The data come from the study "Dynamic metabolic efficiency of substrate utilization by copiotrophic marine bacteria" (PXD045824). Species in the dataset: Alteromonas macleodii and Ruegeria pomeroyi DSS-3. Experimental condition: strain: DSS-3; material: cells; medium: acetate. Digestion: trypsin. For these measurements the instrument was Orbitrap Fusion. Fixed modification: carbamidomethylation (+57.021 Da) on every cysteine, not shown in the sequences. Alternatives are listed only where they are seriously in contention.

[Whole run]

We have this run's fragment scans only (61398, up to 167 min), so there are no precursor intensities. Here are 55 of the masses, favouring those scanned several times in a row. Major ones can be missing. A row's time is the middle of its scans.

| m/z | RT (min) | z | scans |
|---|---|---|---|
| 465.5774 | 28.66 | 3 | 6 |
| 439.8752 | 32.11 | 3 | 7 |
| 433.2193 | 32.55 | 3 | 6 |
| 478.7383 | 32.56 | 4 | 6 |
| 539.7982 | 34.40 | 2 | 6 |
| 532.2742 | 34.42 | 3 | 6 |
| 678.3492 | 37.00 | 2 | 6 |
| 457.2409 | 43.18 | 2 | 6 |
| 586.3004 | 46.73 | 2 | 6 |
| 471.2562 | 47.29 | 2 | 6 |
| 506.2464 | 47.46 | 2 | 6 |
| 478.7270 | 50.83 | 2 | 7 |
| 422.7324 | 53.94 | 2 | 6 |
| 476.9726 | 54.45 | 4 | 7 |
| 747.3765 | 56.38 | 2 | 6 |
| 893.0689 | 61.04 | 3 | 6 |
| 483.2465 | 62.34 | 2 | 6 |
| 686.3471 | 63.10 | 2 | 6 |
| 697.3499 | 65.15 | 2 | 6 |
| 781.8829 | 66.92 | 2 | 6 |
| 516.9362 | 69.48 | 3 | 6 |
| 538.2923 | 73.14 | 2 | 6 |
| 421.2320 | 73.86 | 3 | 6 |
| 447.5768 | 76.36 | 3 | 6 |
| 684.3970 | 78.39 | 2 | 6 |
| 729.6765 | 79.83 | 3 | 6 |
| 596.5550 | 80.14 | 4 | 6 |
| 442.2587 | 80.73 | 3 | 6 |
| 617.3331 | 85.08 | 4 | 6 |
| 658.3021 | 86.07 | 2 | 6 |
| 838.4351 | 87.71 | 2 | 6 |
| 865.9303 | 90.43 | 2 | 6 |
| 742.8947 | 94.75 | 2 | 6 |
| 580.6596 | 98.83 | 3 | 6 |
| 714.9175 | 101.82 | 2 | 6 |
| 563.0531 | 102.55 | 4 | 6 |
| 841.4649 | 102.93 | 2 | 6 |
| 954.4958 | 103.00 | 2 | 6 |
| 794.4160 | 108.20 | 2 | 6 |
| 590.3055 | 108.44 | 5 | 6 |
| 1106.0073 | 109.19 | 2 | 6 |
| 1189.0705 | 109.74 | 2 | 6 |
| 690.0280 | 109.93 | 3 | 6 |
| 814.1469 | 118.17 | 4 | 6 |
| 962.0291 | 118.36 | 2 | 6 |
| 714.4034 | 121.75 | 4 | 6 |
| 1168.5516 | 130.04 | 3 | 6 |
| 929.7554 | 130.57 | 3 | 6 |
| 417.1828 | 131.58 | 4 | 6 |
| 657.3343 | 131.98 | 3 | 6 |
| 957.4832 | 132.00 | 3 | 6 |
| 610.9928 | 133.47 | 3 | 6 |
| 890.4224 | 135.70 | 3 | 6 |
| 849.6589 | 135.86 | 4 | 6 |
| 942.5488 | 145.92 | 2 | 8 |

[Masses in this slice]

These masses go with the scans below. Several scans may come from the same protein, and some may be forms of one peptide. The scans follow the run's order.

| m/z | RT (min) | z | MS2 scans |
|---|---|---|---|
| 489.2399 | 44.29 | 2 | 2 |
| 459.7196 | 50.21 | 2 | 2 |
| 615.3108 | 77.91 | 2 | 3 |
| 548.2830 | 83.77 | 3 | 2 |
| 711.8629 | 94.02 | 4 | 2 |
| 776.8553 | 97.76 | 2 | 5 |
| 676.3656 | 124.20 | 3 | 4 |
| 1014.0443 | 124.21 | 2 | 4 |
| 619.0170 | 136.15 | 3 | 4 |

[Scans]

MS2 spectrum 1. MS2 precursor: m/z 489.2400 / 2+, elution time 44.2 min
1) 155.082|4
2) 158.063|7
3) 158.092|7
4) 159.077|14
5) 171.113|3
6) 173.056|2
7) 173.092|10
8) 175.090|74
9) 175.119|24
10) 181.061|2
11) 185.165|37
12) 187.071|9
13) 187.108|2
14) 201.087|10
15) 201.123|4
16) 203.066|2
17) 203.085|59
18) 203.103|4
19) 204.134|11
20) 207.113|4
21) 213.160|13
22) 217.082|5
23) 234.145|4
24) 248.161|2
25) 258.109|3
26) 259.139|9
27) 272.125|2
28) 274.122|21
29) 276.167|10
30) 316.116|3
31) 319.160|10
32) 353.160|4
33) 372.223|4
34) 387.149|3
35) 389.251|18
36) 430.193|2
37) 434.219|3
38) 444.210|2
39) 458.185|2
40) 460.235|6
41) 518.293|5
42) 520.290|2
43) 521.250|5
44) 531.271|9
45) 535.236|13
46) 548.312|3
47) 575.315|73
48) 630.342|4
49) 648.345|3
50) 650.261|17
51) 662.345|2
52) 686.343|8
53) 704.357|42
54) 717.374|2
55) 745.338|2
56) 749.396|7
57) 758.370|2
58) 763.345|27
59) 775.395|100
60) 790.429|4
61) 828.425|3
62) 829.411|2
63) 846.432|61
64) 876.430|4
Explained peaks:
| m/z | ion |
|---|---|
| 175.119 | y1 |
| 276.167 | y2 |
| 389.251 | y3 |
| 518.293 | y4 |
| 575.315 | y5 |
| 704.357 | y6 |
| 775.395 | y7 |
| 846.432 | y8 |
| 203.085 | b2 |
| 274.122 | b3 |
| 158.092 | y1-17 |
| 259.139 | y2-17 |
| 372.223 | y3-17 |
| 686.343 | y6-18 |
| 758.370 | y7-17 |
| 828.425 | y8-18 |
| 829.411 | y8-17 |
| 175.090 | a2 |
| 159.077 | internal-EG-28 |
| 173.092 | internal-AE-28 |
| 187.071 | internal-EG |
| 201.087 | internal-AE |
| 258.109 | internal-AEG |
| 272.125 | internal-AAE |
| 316.116 | internal-EGE |
| 387.149 | internal-AEGE |
Peptide call: MAAEGEITR - almost certain, 99%
Protein: Antifreeze protein, type I (SPO2988, Q5LP62)
Likely co-fragmented peptide: VIIDSEDGK, charge 2, m/z 488.25; its peaks: y2 204.134, b2 213.160, y3 319.160, y5 535.236, y6 650.261, y7 763.345, y8 876.430

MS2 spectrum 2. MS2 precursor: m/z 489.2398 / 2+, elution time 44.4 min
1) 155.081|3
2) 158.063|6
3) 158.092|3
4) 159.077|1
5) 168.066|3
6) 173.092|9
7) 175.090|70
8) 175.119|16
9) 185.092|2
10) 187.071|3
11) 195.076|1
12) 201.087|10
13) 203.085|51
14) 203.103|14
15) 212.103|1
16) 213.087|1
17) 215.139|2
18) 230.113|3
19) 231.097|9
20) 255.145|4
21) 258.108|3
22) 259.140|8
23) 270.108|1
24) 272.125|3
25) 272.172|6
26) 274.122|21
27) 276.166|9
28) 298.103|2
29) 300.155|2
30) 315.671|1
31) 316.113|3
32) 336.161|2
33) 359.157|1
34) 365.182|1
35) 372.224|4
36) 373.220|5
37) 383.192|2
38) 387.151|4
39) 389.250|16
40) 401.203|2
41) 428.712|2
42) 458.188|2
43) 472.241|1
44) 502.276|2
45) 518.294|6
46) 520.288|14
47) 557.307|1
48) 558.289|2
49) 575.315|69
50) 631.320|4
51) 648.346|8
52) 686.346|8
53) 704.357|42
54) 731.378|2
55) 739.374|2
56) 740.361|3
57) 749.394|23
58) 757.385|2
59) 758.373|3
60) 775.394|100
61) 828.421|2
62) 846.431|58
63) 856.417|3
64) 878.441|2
The same precursor as scan 1 and at about the same time. The peaks in common include that scan's y1, y2, y3, y4, y5, y6, y7 and y8.
Explained peaks:
| m/z | ion |
|---|---|
| 175.119 | y1 |
| 276.166 | y2 |
| 389.250 | y3 |
| 518.294 | y4 |
| 575.315 | y5 |
| 704.357 | y6 |
| 775.394 | y7 |
| 846.431 | y8 |
| 203.085 | b2 |
| 274.122 | b3 |
| 158.092 | y1-17 |
| 259.140 | y2-17 |
| 372.224 | y3-17 |
| 557.307 | y5-18 |
| 558.289 | y5-17 |
| 686.346 | y6-18 |
| 757.385 | y7-18 |
| 758.373 | y7-17 |
| 828.421 | y8-18 |
| 175.090 | a2 |
| 159.077 | internal-EG-28 |
| 173.092 | internal-AE-28 |
| 187.071 | internal-EG |
| 201.087 | internal-AE |
| 215.139 | internal-IT |
| 258.108 | internal-AEG |
| 272.125 | internal-AAE |
| 298.103 | internal-EGE-18 |
| 300.155 | internal-GEI |
| 316.113 | internal-EGE |
| 387.151 | internal-AEGE |
| 401.203 | internal-GEIT |
Peptide call: MAAEGEITR - almost certain, 99%
Protein: Antifreeze protein, type I (SPO2988, Q5LP62)

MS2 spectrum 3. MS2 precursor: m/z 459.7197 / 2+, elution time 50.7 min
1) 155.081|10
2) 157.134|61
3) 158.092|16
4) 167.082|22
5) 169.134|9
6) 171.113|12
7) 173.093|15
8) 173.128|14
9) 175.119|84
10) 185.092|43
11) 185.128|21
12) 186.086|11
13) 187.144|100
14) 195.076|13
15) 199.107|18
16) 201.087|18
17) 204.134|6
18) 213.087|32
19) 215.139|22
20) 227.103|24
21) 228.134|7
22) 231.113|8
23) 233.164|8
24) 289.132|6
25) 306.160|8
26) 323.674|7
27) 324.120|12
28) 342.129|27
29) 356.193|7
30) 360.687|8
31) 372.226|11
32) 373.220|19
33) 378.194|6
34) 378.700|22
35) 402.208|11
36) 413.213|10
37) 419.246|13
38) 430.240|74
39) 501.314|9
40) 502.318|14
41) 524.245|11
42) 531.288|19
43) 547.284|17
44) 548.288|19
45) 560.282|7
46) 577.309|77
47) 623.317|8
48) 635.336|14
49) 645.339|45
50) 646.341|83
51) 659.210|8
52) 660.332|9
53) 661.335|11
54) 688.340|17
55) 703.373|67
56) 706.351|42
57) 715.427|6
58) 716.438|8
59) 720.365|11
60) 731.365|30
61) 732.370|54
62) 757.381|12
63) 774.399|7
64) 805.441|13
Explained peaks:
| m/z | ion |
|---|---|
| 175.119 | y1 |
| 373.220 | y3 |
| 430.240 | y4 |
| 577.309 | y5 |
| 706.351 | y6 |
| 402.208 | y7^2 |
| 213.087 | b2 |
| 342.129 | b3 |
| 158.092 | y1-17 |
| 356.193 | y3-17 |
| 413.213 | y4-17 |
| 560.282 | y5-17 |
| 688.340 | y6-18 |
| 195.076 | b2-18 |
| 324.120 | b3-18 |
| 185.092 | a2 |
Peptide call: DPEFGPTR - almost certain, 99%
Protein: Antifreeze protein, type I (SPO2988, Q5LP62)

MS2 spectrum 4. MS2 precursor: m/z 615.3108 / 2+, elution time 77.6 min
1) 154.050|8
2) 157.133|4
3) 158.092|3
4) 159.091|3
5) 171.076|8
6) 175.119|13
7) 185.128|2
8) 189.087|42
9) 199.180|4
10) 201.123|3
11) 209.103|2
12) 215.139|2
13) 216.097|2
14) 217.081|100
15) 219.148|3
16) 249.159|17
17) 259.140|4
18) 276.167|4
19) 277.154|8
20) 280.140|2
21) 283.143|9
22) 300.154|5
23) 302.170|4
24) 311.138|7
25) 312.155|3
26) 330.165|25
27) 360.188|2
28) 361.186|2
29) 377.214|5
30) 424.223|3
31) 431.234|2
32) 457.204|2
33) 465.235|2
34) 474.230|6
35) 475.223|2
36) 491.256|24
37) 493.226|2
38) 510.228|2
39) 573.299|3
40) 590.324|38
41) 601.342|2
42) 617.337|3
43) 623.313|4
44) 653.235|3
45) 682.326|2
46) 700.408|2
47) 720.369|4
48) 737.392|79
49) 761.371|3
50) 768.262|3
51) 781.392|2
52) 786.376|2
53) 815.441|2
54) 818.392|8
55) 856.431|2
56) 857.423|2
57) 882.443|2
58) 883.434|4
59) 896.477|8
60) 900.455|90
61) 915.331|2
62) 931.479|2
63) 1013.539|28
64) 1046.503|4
Explained peaks:
| m/z | ion |
|---|---|
| 175.119 | y1 |
| 276.167 | y2 |
| 377.214 | y3 |
| 491.256 | y4 |
| 590.324 | y5 |
| 737.392 | y6 |
| 900.455 | y7 |
| 1013.539 | y8 |
| 217.081 | b2 |
| 330.165 | b3 |
| 493.226 | b4 |
| 158.092 | y1-17 |
| 259.140 | y2-17 |
| 360.188 | y3-17 |
| 474.230 | y4-17 |
| 573.299 | y5-17 |
| 720.369 | y6-17 |
| 882.443 | y7-18 |
| 883.434 | y7-17 |
| 312.155 | b3-18 |
| 475.223 | b4-18 |
| 189.087 | a2 |
| 302.170 | a3 |
| 465.235 | a4 |
| 216.097 | internal-NT |
| 249.159 | internal-IY-28 |
| 277.154 | internal-IY |
| 283.143 | internal-YF-28 |
| 311.138 | internal-YF |
| 361.186 | internal-FVN |
| 424.223 | internal-IYF |
Peptide call: SEIYFVNTTR - almost certain, 99%
Protein: Antifreeze protein, type I (SPO2988, Q5LP62)
Likely co-fragmented peptide: AHATEIYAAFDGCCEK, charge 3, m/z 614.93; its peaks: b2 209.103, b3 280.140, b5 510.228, b6 623.313, y5 653.235, y6 768.262, b7 786.376, y7 915.331

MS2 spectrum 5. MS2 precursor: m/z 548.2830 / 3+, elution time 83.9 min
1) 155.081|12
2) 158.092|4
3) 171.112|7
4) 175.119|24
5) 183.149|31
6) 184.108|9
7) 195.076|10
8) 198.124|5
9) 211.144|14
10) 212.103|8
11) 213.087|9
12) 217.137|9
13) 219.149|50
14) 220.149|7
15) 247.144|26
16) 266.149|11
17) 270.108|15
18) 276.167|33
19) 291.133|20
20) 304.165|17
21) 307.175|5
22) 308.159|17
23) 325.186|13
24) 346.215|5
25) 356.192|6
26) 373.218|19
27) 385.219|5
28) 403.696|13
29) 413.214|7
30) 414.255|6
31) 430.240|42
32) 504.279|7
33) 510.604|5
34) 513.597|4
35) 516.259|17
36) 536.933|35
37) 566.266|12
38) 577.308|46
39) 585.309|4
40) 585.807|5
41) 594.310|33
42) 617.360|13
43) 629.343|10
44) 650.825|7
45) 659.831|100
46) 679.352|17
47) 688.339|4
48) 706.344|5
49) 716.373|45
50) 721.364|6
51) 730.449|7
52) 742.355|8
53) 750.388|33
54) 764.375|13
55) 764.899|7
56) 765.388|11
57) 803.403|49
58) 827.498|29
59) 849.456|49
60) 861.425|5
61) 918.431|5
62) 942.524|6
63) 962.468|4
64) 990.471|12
Relative to scan 3, this peptide measures about 724.40 Da heavier. The peaks in common include that scan's y1, y3, y4, y5 and y6.
Explained peaks:
| m/z | ion |
|---|---|
| 175.119 | y1 |
| 276.167 | y2 |
| 373.218 | y3 |
| 430.240 | y4 |
| 577.308 | y5 |
| 706.344 | y6 |
| 803.403 | y7 |
| 918.431 | y8 |
| 594.310 | y10^2 |
| 659.831 | y11^2 |
| 716.373 | y12^2 |
| 764.899 | y13^2 |
| 212.103 | b2 |
| 325.186 | b3 |
| 158.092 | y1-17 |
| 356.192 | y3-17 |
| 413.214 | y4-17 |
| 688.339 | y6-18 |
| 585.309 | y10-18^2 |
| 650.825 | y11-18^2 |
| 195.076 | b2-17 |
| 307.175 | b3-18 |
| 308.159 | b3-17 |
| 184.108 | a2 |
| 155.081 | internal-GP |
| 183.149 | internal-PI-28 |
| 211.144 | internal-PI |
| 213.087 | internal-DP |
| 385.219 | internal-LRD |
| 516.259 | internal-MLRD |
| 585.807 | y10-18^2 13C |
Peptide call: NPIMLRDPEFGPTR - almost certain, 99%
Protein: Antifreeze protein, type I (SPO2988, Q5LP62)
Likely co-fragmented peptide: FVVALNNYR, charge 2, m/z 548.30; its peaks: b2 247.144, b3 346.215, y4 566.266, y5 679.352, y6 750.388, y7 849.456

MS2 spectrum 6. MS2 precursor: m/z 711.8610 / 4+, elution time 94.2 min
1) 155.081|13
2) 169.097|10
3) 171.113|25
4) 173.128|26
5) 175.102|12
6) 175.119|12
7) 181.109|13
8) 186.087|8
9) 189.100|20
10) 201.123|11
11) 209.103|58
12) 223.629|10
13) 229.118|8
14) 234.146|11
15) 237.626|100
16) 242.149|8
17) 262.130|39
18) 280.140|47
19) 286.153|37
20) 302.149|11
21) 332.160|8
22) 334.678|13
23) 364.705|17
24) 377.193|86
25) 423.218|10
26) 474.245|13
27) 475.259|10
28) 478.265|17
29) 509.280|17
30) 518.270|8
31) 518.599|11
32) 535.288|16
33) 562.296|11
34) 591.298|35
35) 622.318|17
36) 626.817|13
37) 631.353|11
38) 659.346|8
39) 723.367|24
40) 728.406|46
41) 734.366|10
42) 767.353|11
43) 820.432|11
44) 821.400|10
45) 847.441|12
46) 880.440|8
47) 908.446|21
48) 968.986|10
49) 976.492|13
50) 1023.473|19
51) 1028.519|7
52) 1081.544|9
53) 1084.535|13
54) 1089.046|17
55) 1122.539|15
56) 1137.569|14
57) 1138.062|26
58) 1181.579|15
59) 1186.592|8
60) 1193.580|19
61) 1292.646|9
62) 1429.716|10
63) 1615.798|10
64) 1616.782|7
Explained peaks:
| m/z | ion |
|---|---|
| 234.146 | y2 |
| 478.265 | y4 |
| 535.288 | y5 |
| 622.318 | y6 |
| 723.367 | y7 |
| 908.446 | y9 |
| 1023.473 | y10 |
| 1122.539 | y11 |
| 1193.580 | y12 |
| 1292.646 | y13 |
| 1429.716 | y14 |
| 1615.798 | y15 |
| 1089.046 | y20^2 |
| 1137.569 | y21^2 |
| 209.103 | b2 |
| 280.140 | b3 |
| 377.193 | b4 |
| 189.100 | b4^2 |
| 474.245 | b5 |
| 237.626 | b5^2 |
| 286.153 | b6^2 |
| 334.678 | b7^2 |
| 518.270 | b14^3 |
| 968.986 | b18^2 |
| 262.130 | b3-18 |
| 181.109 | a2 |
| 155.081 | internal-GP |
| 169.097 | internal-AP |
| 171.113 | internal-VA |
| 186.087 | internal-GQ |
| 201.123 | internal-VE-28 |
| 229.118 | internal-VE |
| 302.149 | internal-GPF |
| 332.160 | internal-PFS |
| 562.296 | internal-PVEHV |
| 659.346 | internal-PPVEHV |
| 1138.062 | y21^2 13C |
Peptide call: HAAPPPPPVEHVWHVAVDGQTSGPFSK - almost certain, 99%
Protein: Antifreeze protein, type I (SPO2988, Q5LP62)

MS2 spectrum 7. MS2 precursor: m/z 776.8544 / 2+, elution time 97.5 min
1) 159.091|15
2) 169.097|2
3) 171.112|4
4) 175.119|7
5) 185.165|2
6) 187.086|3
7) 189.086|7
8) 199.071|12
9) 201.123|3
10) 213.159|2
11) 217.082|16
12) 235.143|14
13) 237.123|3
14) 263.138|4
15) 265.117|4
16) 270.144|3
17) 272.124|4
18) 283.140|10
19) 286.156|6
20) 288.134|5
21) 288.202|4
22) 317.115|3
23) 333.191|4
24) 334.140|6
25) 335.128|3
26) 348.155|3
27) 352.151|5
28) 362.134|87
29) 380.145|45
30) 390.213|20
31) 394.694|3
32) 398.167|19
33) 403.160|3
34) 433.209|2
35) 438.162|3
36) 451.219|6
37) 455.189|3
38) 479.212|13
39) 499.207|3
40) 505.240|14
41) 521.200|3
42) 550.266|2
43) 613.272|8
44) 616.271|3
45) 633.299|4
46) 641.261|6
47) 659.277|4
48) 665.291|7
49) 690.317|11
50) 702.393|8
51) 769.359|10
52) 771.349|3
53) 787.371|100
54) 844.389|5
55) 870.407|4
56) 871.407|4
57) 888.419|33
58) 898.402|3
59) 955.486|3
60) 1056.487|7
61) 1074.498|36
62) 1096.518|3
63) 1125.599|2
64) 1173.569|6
Explained peaks:
| m/z | ion |
|---|---|
| 333.191 | y2 |
| 390.213 | y3 |
| 505.240 | y4 |
| 633.299 | y5 |
| 690.317 | y6 |
| 787.371 | y7 |
| 888.419 | y8 |
| 1074.498 | y9 |
| 1173.569 | y10 |
| 217.082 | b2 |
| 380.145 | b3 |
| 479.212 | b4 |
| 665.291 | b5 |
| 616.271 | y5-17 |
| 769.359 | y7-18 |
| 870.407 | y8-18 |
| 1056.487 | y9-18 |
| 199.071 | b2-18 |
| 362.134 | b3-18 |
| 189.086 | a2 |
| 352.151 | a3 |
| 451.219 | a4 |
| 235.143 | internal-YV-28 |
| 237.123 | internal-TY-28 |
| 263.138 | internal-YV |
| 265.117 | internal-TY |
| 283.140 | internal-PGQ |
| 286.156 | internal-VW |
| 288.134 | internal-WT |
| 398.167 | internal-PGQD |
| 455.189 | internal-PGQDG |
| 550.266 | internal-TYVW |
| 159.091 | immonium W |
| 871.407 | y8-18 13C |
Peptide call: DTYVWTPGQDGWK - almost certain, 99%
Protein: Antifreeze protein, type I (SPO2988, Q5LP62)

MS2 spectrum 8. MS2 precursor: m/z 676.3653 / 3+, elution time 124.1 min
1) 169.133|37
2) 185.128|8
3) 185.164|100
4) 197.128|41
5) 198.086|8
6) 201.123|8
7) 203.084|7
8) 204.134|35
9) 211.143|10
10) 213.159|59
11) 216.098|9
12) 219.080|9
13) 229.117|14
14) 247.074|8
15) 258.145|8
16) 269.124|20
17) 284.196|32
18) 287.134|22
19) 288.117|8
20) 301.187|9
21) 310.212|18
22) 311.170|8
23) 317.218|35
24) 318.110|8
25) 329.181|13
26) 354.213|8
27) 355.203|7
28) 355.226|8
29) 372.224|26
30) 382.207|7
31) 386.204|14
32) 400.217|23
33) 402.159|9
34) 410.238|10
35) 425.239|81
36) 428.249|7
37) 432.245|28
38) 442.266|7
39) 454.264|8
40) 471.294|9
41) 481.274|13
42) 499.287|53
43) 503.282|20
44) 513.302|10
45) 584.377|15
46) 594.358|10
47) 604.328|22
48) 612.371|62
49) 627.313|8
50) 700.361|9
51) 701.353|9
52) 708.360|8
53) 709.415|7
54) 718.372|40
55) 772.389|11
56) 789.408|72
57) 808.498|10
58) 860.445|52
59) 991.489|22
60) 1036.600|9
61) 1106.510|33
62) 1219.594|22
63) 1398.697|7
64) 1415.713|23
Explained peaks:
| m/z | ion |
|---|---|
| 204.134 | y2 |
| 317.218 | y3 |
| 432.245 | y4 |
| 503.282 | y5 |
| 604.328 | y6 |
| 718.372 | y7 |
| 789.408 | y8 |
| 860.445 | y9 |
| 991.489 | y10 |
| 1106.510 | y11 |
| 1219.594 | y12 |
| 1415.713 | y14 |
| 708.360 | y14^2 |
| 213.159 | b2 |
| 284.196 | b3 |
| 442.266 | b5 |
| 499.287 | b6 |
| 612.371 | b7 |
| 808.498 | b9 |
| 1036.600 | b11 |
| 700.361 | y7-18 |
| 772.389 | y8-17 |
| 386.204 | y8-18^2 |
| 1398.697 | y14-17 |
| 481.274 | b6-18 |
| 594.358 | b7-18 |
| 185.164 | a2 |
| 471.294 | a6 |
| 584.377 | a7 |
| 169.133 | internal-PV-28 |
| 185.128 | internal-IA |
| 197.128 | internal-PV |
| 198.086 | internal-NT-18 |
| 201.123 | internal-LD-28 |
| 203.084 | internal-MA |
| 211.143 | internal-IP |
| 216.098 | internal-NT |
| 219.080 | internal-DM-28 |
| 229.117 | internal-LD |
| 247.074 | internal-DM |
| 258.145 | internal-SGI |
| 269.124 | internal-ANT-18 |
| 287.134 | internal-ANT |
| 288.117 | internal-TAD |
| 310.212 | internal-IPV |
| 318.110 | internal-DMA |
| 329.181 | internal-ASGI |
| 402.159 | internal-NTAD |
| 425.239 | internal-PVLD |
| 627.313 | internal-PVLDMA |
Peptide call: VIAASGIPVLDMAANTADLGK - almost certain, 99%
Protein: Antifreeze protein, type I (SPO2988, Q5LP62)

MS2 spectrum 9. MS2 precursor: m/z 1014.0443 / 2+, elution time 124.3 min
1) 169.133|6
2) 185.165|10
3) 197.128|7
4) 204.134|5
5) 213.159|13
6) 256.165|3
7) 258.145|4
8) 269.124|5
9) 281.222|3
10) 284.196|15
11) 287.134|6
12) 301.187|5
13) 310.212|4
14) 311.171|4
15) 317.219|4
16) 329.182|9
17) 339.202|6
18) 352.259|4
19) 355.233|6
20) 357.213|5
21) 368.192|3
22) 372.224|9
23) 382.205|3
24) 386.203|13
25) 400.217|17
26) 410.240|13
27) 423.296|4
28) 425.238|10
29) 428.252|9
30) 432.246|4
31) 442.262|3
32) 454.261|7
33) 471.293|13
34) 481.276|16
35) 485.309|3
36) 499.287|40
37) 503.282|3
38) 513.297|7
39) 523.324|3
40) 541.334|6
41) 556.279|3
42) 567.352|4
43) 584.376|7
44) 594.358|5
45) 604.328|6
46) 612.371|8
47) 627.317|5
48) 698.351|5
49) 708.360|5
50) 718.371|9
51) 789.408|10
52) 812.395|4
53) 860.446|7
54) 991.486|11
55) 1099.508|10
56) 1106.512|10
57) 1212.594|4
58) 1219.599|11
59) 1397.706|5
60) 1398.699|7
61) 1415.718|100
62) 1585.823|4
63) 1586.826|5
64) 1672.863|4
Same neutral mass as scan 8, in a different charge state and at about the same time. The peaks in common include scan 8's y7, y8, y9, y10, y11, y12, y14 and y14^2.
Explained peaks:
| m/z | ion |
|---|---|
| 204.134 | y2 |
| 317.219 | y3 |
| 432.246 | y4 |
| 503.282 | y5 |
| 604.328 | y6 |
| 718.371 | y7 |
| 789.408 | y8 |
| 860.446 | y9 |
| 991.486 | y10 |
| 1106.512 | y11 |
| 1219.599 | y12 |
| 1415.718 | y14 |
| 708.360 | y14^2 |
| 1585.823 | y16 |
| 1672.863 | y17 |
| 213.159 | b2 |
| 284.196 | b3 |
| 355.233 | b4 |
| 442.262 | b5 |
| 499.287 | b6 |
| 612.371 | b7 |
| 1397.706 | y14-18 |
| 1398.699 | y14-17 |
| 481.276 | b6-18 |
| 594.358 | b7-18 |
| 185.165 | a2 |
| 471.293 | a6 |
| 584.376 | a7 |
| 169.133 | internal-PV-28 |
| 197.128 | internal-PV |
| 256.165 | internal-IAA |
| 258.145 | internal-SGI |
| 269.124 | internal-ANT-18 |
| 287.134 | internal-ANT |
| 310.212 | internal-IPV |
| 329.182 | internal-ASGI |
| 423.296 | internal-IPVL |
| 425.238 | internal-PVLD |
| 556.279 | internal-PVLDM |
| 627.317 | internal-PVLDMA |
| 1586.826 | y16 13C |
Peptide call: VIAASGIPVLDMAANTADLGK - almost certain, 99%
Protein: Antifreeze protein, type I (SPO2988, Q5LP62)

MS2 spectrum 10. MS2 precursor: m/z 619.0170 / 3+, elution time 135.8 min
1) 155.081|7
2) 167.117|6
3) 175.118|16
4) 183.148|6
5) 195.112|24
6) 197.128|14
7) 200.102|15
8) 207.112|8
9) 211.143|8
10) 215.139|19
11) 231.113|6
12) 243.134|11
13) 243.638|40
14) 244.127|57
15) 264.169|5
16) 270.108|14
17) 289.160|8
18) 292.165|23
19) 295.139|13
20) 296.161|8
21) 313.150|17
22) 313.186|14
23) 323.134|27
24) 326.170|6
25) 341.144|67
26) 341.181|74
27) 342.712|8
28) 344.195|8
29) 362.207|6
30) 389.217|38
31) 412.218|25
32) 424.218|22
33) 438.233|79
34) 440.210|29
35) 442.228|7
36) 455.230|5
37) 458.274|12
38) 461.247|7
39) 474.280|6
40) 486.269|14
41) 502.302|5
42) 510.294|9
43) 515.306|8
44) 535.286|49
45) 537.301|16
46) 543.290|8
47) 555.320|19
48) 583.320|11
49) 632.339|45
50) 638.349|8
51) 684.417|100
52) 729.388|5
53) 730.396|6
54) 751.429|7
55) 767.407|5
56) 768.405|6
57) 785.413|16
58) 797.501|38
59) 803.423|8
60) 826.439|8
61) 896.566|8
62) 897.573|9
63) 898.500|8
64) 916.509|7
Explained peaks:
| m/z | ion |
|---|---|
| 244.127 | y3 |
| 341.181 | y4 |
| 438.233 | y5 |
| 535.286 | y6 |
| 632.339 | y7 |
| 729.388 | y8 |
| 826.439 | y9 |
| 243.134 | b2 |
| 442.228 | b4 |
| 555.320 | b5 |
| 803.423 | b7 |
| 916.509 | b8 |
| 296.161 | b3-18 |
| 424.218 | b4-18 |
| 537.301 | b5-18 |
| 785.413 | b7-18 |
| 898.500 | b8-18 |
| 215.139 | a2 |
| 292.165 | internal-PPP |
| 313.186 | internal-LAQ |
| 344.195 | internal-LFT-18 |
| 362.207 | internal-LFT |
| 389.217 | internal-QLF |
| 486.269 | internal-PPPPP |
| 543.290 | internal-PPPPPG |
| 583.320 | internal-PPPPPP |
Peptide call: ELAQLFTILPPPPPPPGA - almost certain, 99%
Protein: Antifreeze protein, type I (SPO2988, Q5LP62)

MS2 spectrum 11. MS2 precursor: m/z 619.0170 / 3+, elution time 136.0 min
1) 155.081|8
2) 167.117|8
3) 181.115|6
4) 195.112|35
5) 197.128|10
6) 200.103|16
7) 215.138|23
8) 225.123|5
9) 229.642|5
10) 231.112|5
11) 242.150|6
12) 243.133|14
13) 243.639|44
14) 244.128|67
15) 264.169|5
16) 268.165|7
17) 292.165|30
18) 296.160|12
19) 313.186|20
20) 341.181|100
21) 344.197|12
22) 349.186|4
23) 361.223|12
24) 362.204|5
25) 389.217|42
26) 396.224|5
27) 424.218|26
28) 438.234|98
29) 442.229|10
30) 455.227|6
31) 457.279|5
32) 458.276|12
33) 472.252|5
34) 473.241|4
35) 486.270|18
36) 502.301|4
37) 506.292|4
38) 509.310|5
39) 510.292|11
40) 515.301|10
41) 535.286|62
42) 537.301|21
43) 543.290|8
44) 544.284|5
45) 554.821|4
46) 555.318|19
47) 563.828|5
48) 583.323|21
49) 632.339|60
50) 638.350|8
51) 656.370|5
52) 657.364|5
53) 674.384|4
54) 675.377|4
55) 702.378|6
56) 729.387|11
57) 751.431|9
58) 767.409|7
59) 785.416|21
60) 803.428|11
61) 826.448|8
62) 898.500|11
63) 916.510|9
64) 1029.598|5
The same precursor as scan 10 and at about the same time. The peaks in common include scan 10's b8, y3, y4, y5, y6, y7, y8 and y9.
Explained peaks:
| m/z | ion |
|---|---|
| 244.128 | y3 |
| 341.181 | y4 |
| 438.234 | y5 |
| 535.286 | y6 |
| 632.339 | y7 |
| 729.387 | y8 |
| 826.448 | y9 |
| 243.133 | b2 |
| 442.229 | b4 |
| 555.318 | b5 |
| 702.378 | b6 |
| 803.428 | b7 |
| 916.510 | b8 |
| 1029.598 | b9 |
| 225.123 | b2-18 |
| 296.160 | b3-18 |
| 424.218 | b4-18 |
| 537.301 | b5-18 |
| 785.416 | b7-18 |
| 898.500 | b8-18 |
| 215.138 | a2 |
| 674.384 | a6 |
| 155.081 | internal-PG |
| 167.117 | internal-PP-28 |
| 195.112 | internal-PP |
| 200.103 | internal-AQ |
| 242.150 | internal-QL |
| 292.165 | internal-PPP |
| 313.186 | internal-LAQ |
| 344.197 | internal-LFT-18 |
| 349.186 | internal-PPPG |
| 362.204 | internal-LFT |
| 389.217 | internal-QLF |
| 486.270 | internal-PPPPP |
| 543.290 | internal-PPPPPG |
| 583.323 | internal-PPPPPP |
Peptide call: ELAQLFTILPPPPPPPGA - almost certain, 99%
Protein: Antifreeze protein, type I (SPO2988, Q5LP62)

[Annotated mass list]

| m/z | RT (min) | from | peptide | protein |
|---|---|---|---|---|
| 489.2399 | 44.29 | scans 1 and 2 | MAAEGEITR | Antifreeze protein, type I (Q5LP62) |
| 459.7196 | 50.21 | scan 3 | DPEFGPTR | Antifreeze protein, type I (Q5LP62) |
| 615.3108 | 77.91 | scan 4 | SEIYFVNTTR | Antifreeze protein, type I (Q5LP62) |
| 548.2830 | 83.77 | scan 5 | NPIMLRDPEFGPTR | Antifreeze protein, type I (Q5LP62) |
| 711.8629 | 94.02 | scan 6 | HAAPPPPPVEHVWHVAVDGQTSGPFSK | Antifreeze protein, type I (Q5LP62) |
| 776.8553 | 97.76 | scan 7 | DTYVWTPGQDGWK | Antifreeze protein, type I (Q5LP62) |
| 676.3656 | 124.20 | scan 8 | VIAASGIPVLDMAANTADLGK | Antifreeze protein, type I (Q5LP62) |
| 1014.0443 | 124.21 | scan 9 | VIAASGIPVLDMAANTADLGK | Antifreeze protein, type I (Q5LP62) |
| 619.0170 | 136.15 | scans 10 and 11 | ELAQLFTILPPPPPPPGA | Antifreeze protein, type I (Q5LP62) |

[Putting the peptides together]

- Scans 1, 2, 3, 4, 5, 6, 7, 8, 9, 10 and 11: 8 peptides of Antifreeze protein, type I (SPO2988, Q5LP62). These scans cover residues 93-102, 112-125, 173-193, 294-320, 326-347 and 354-371 of its 371 residues.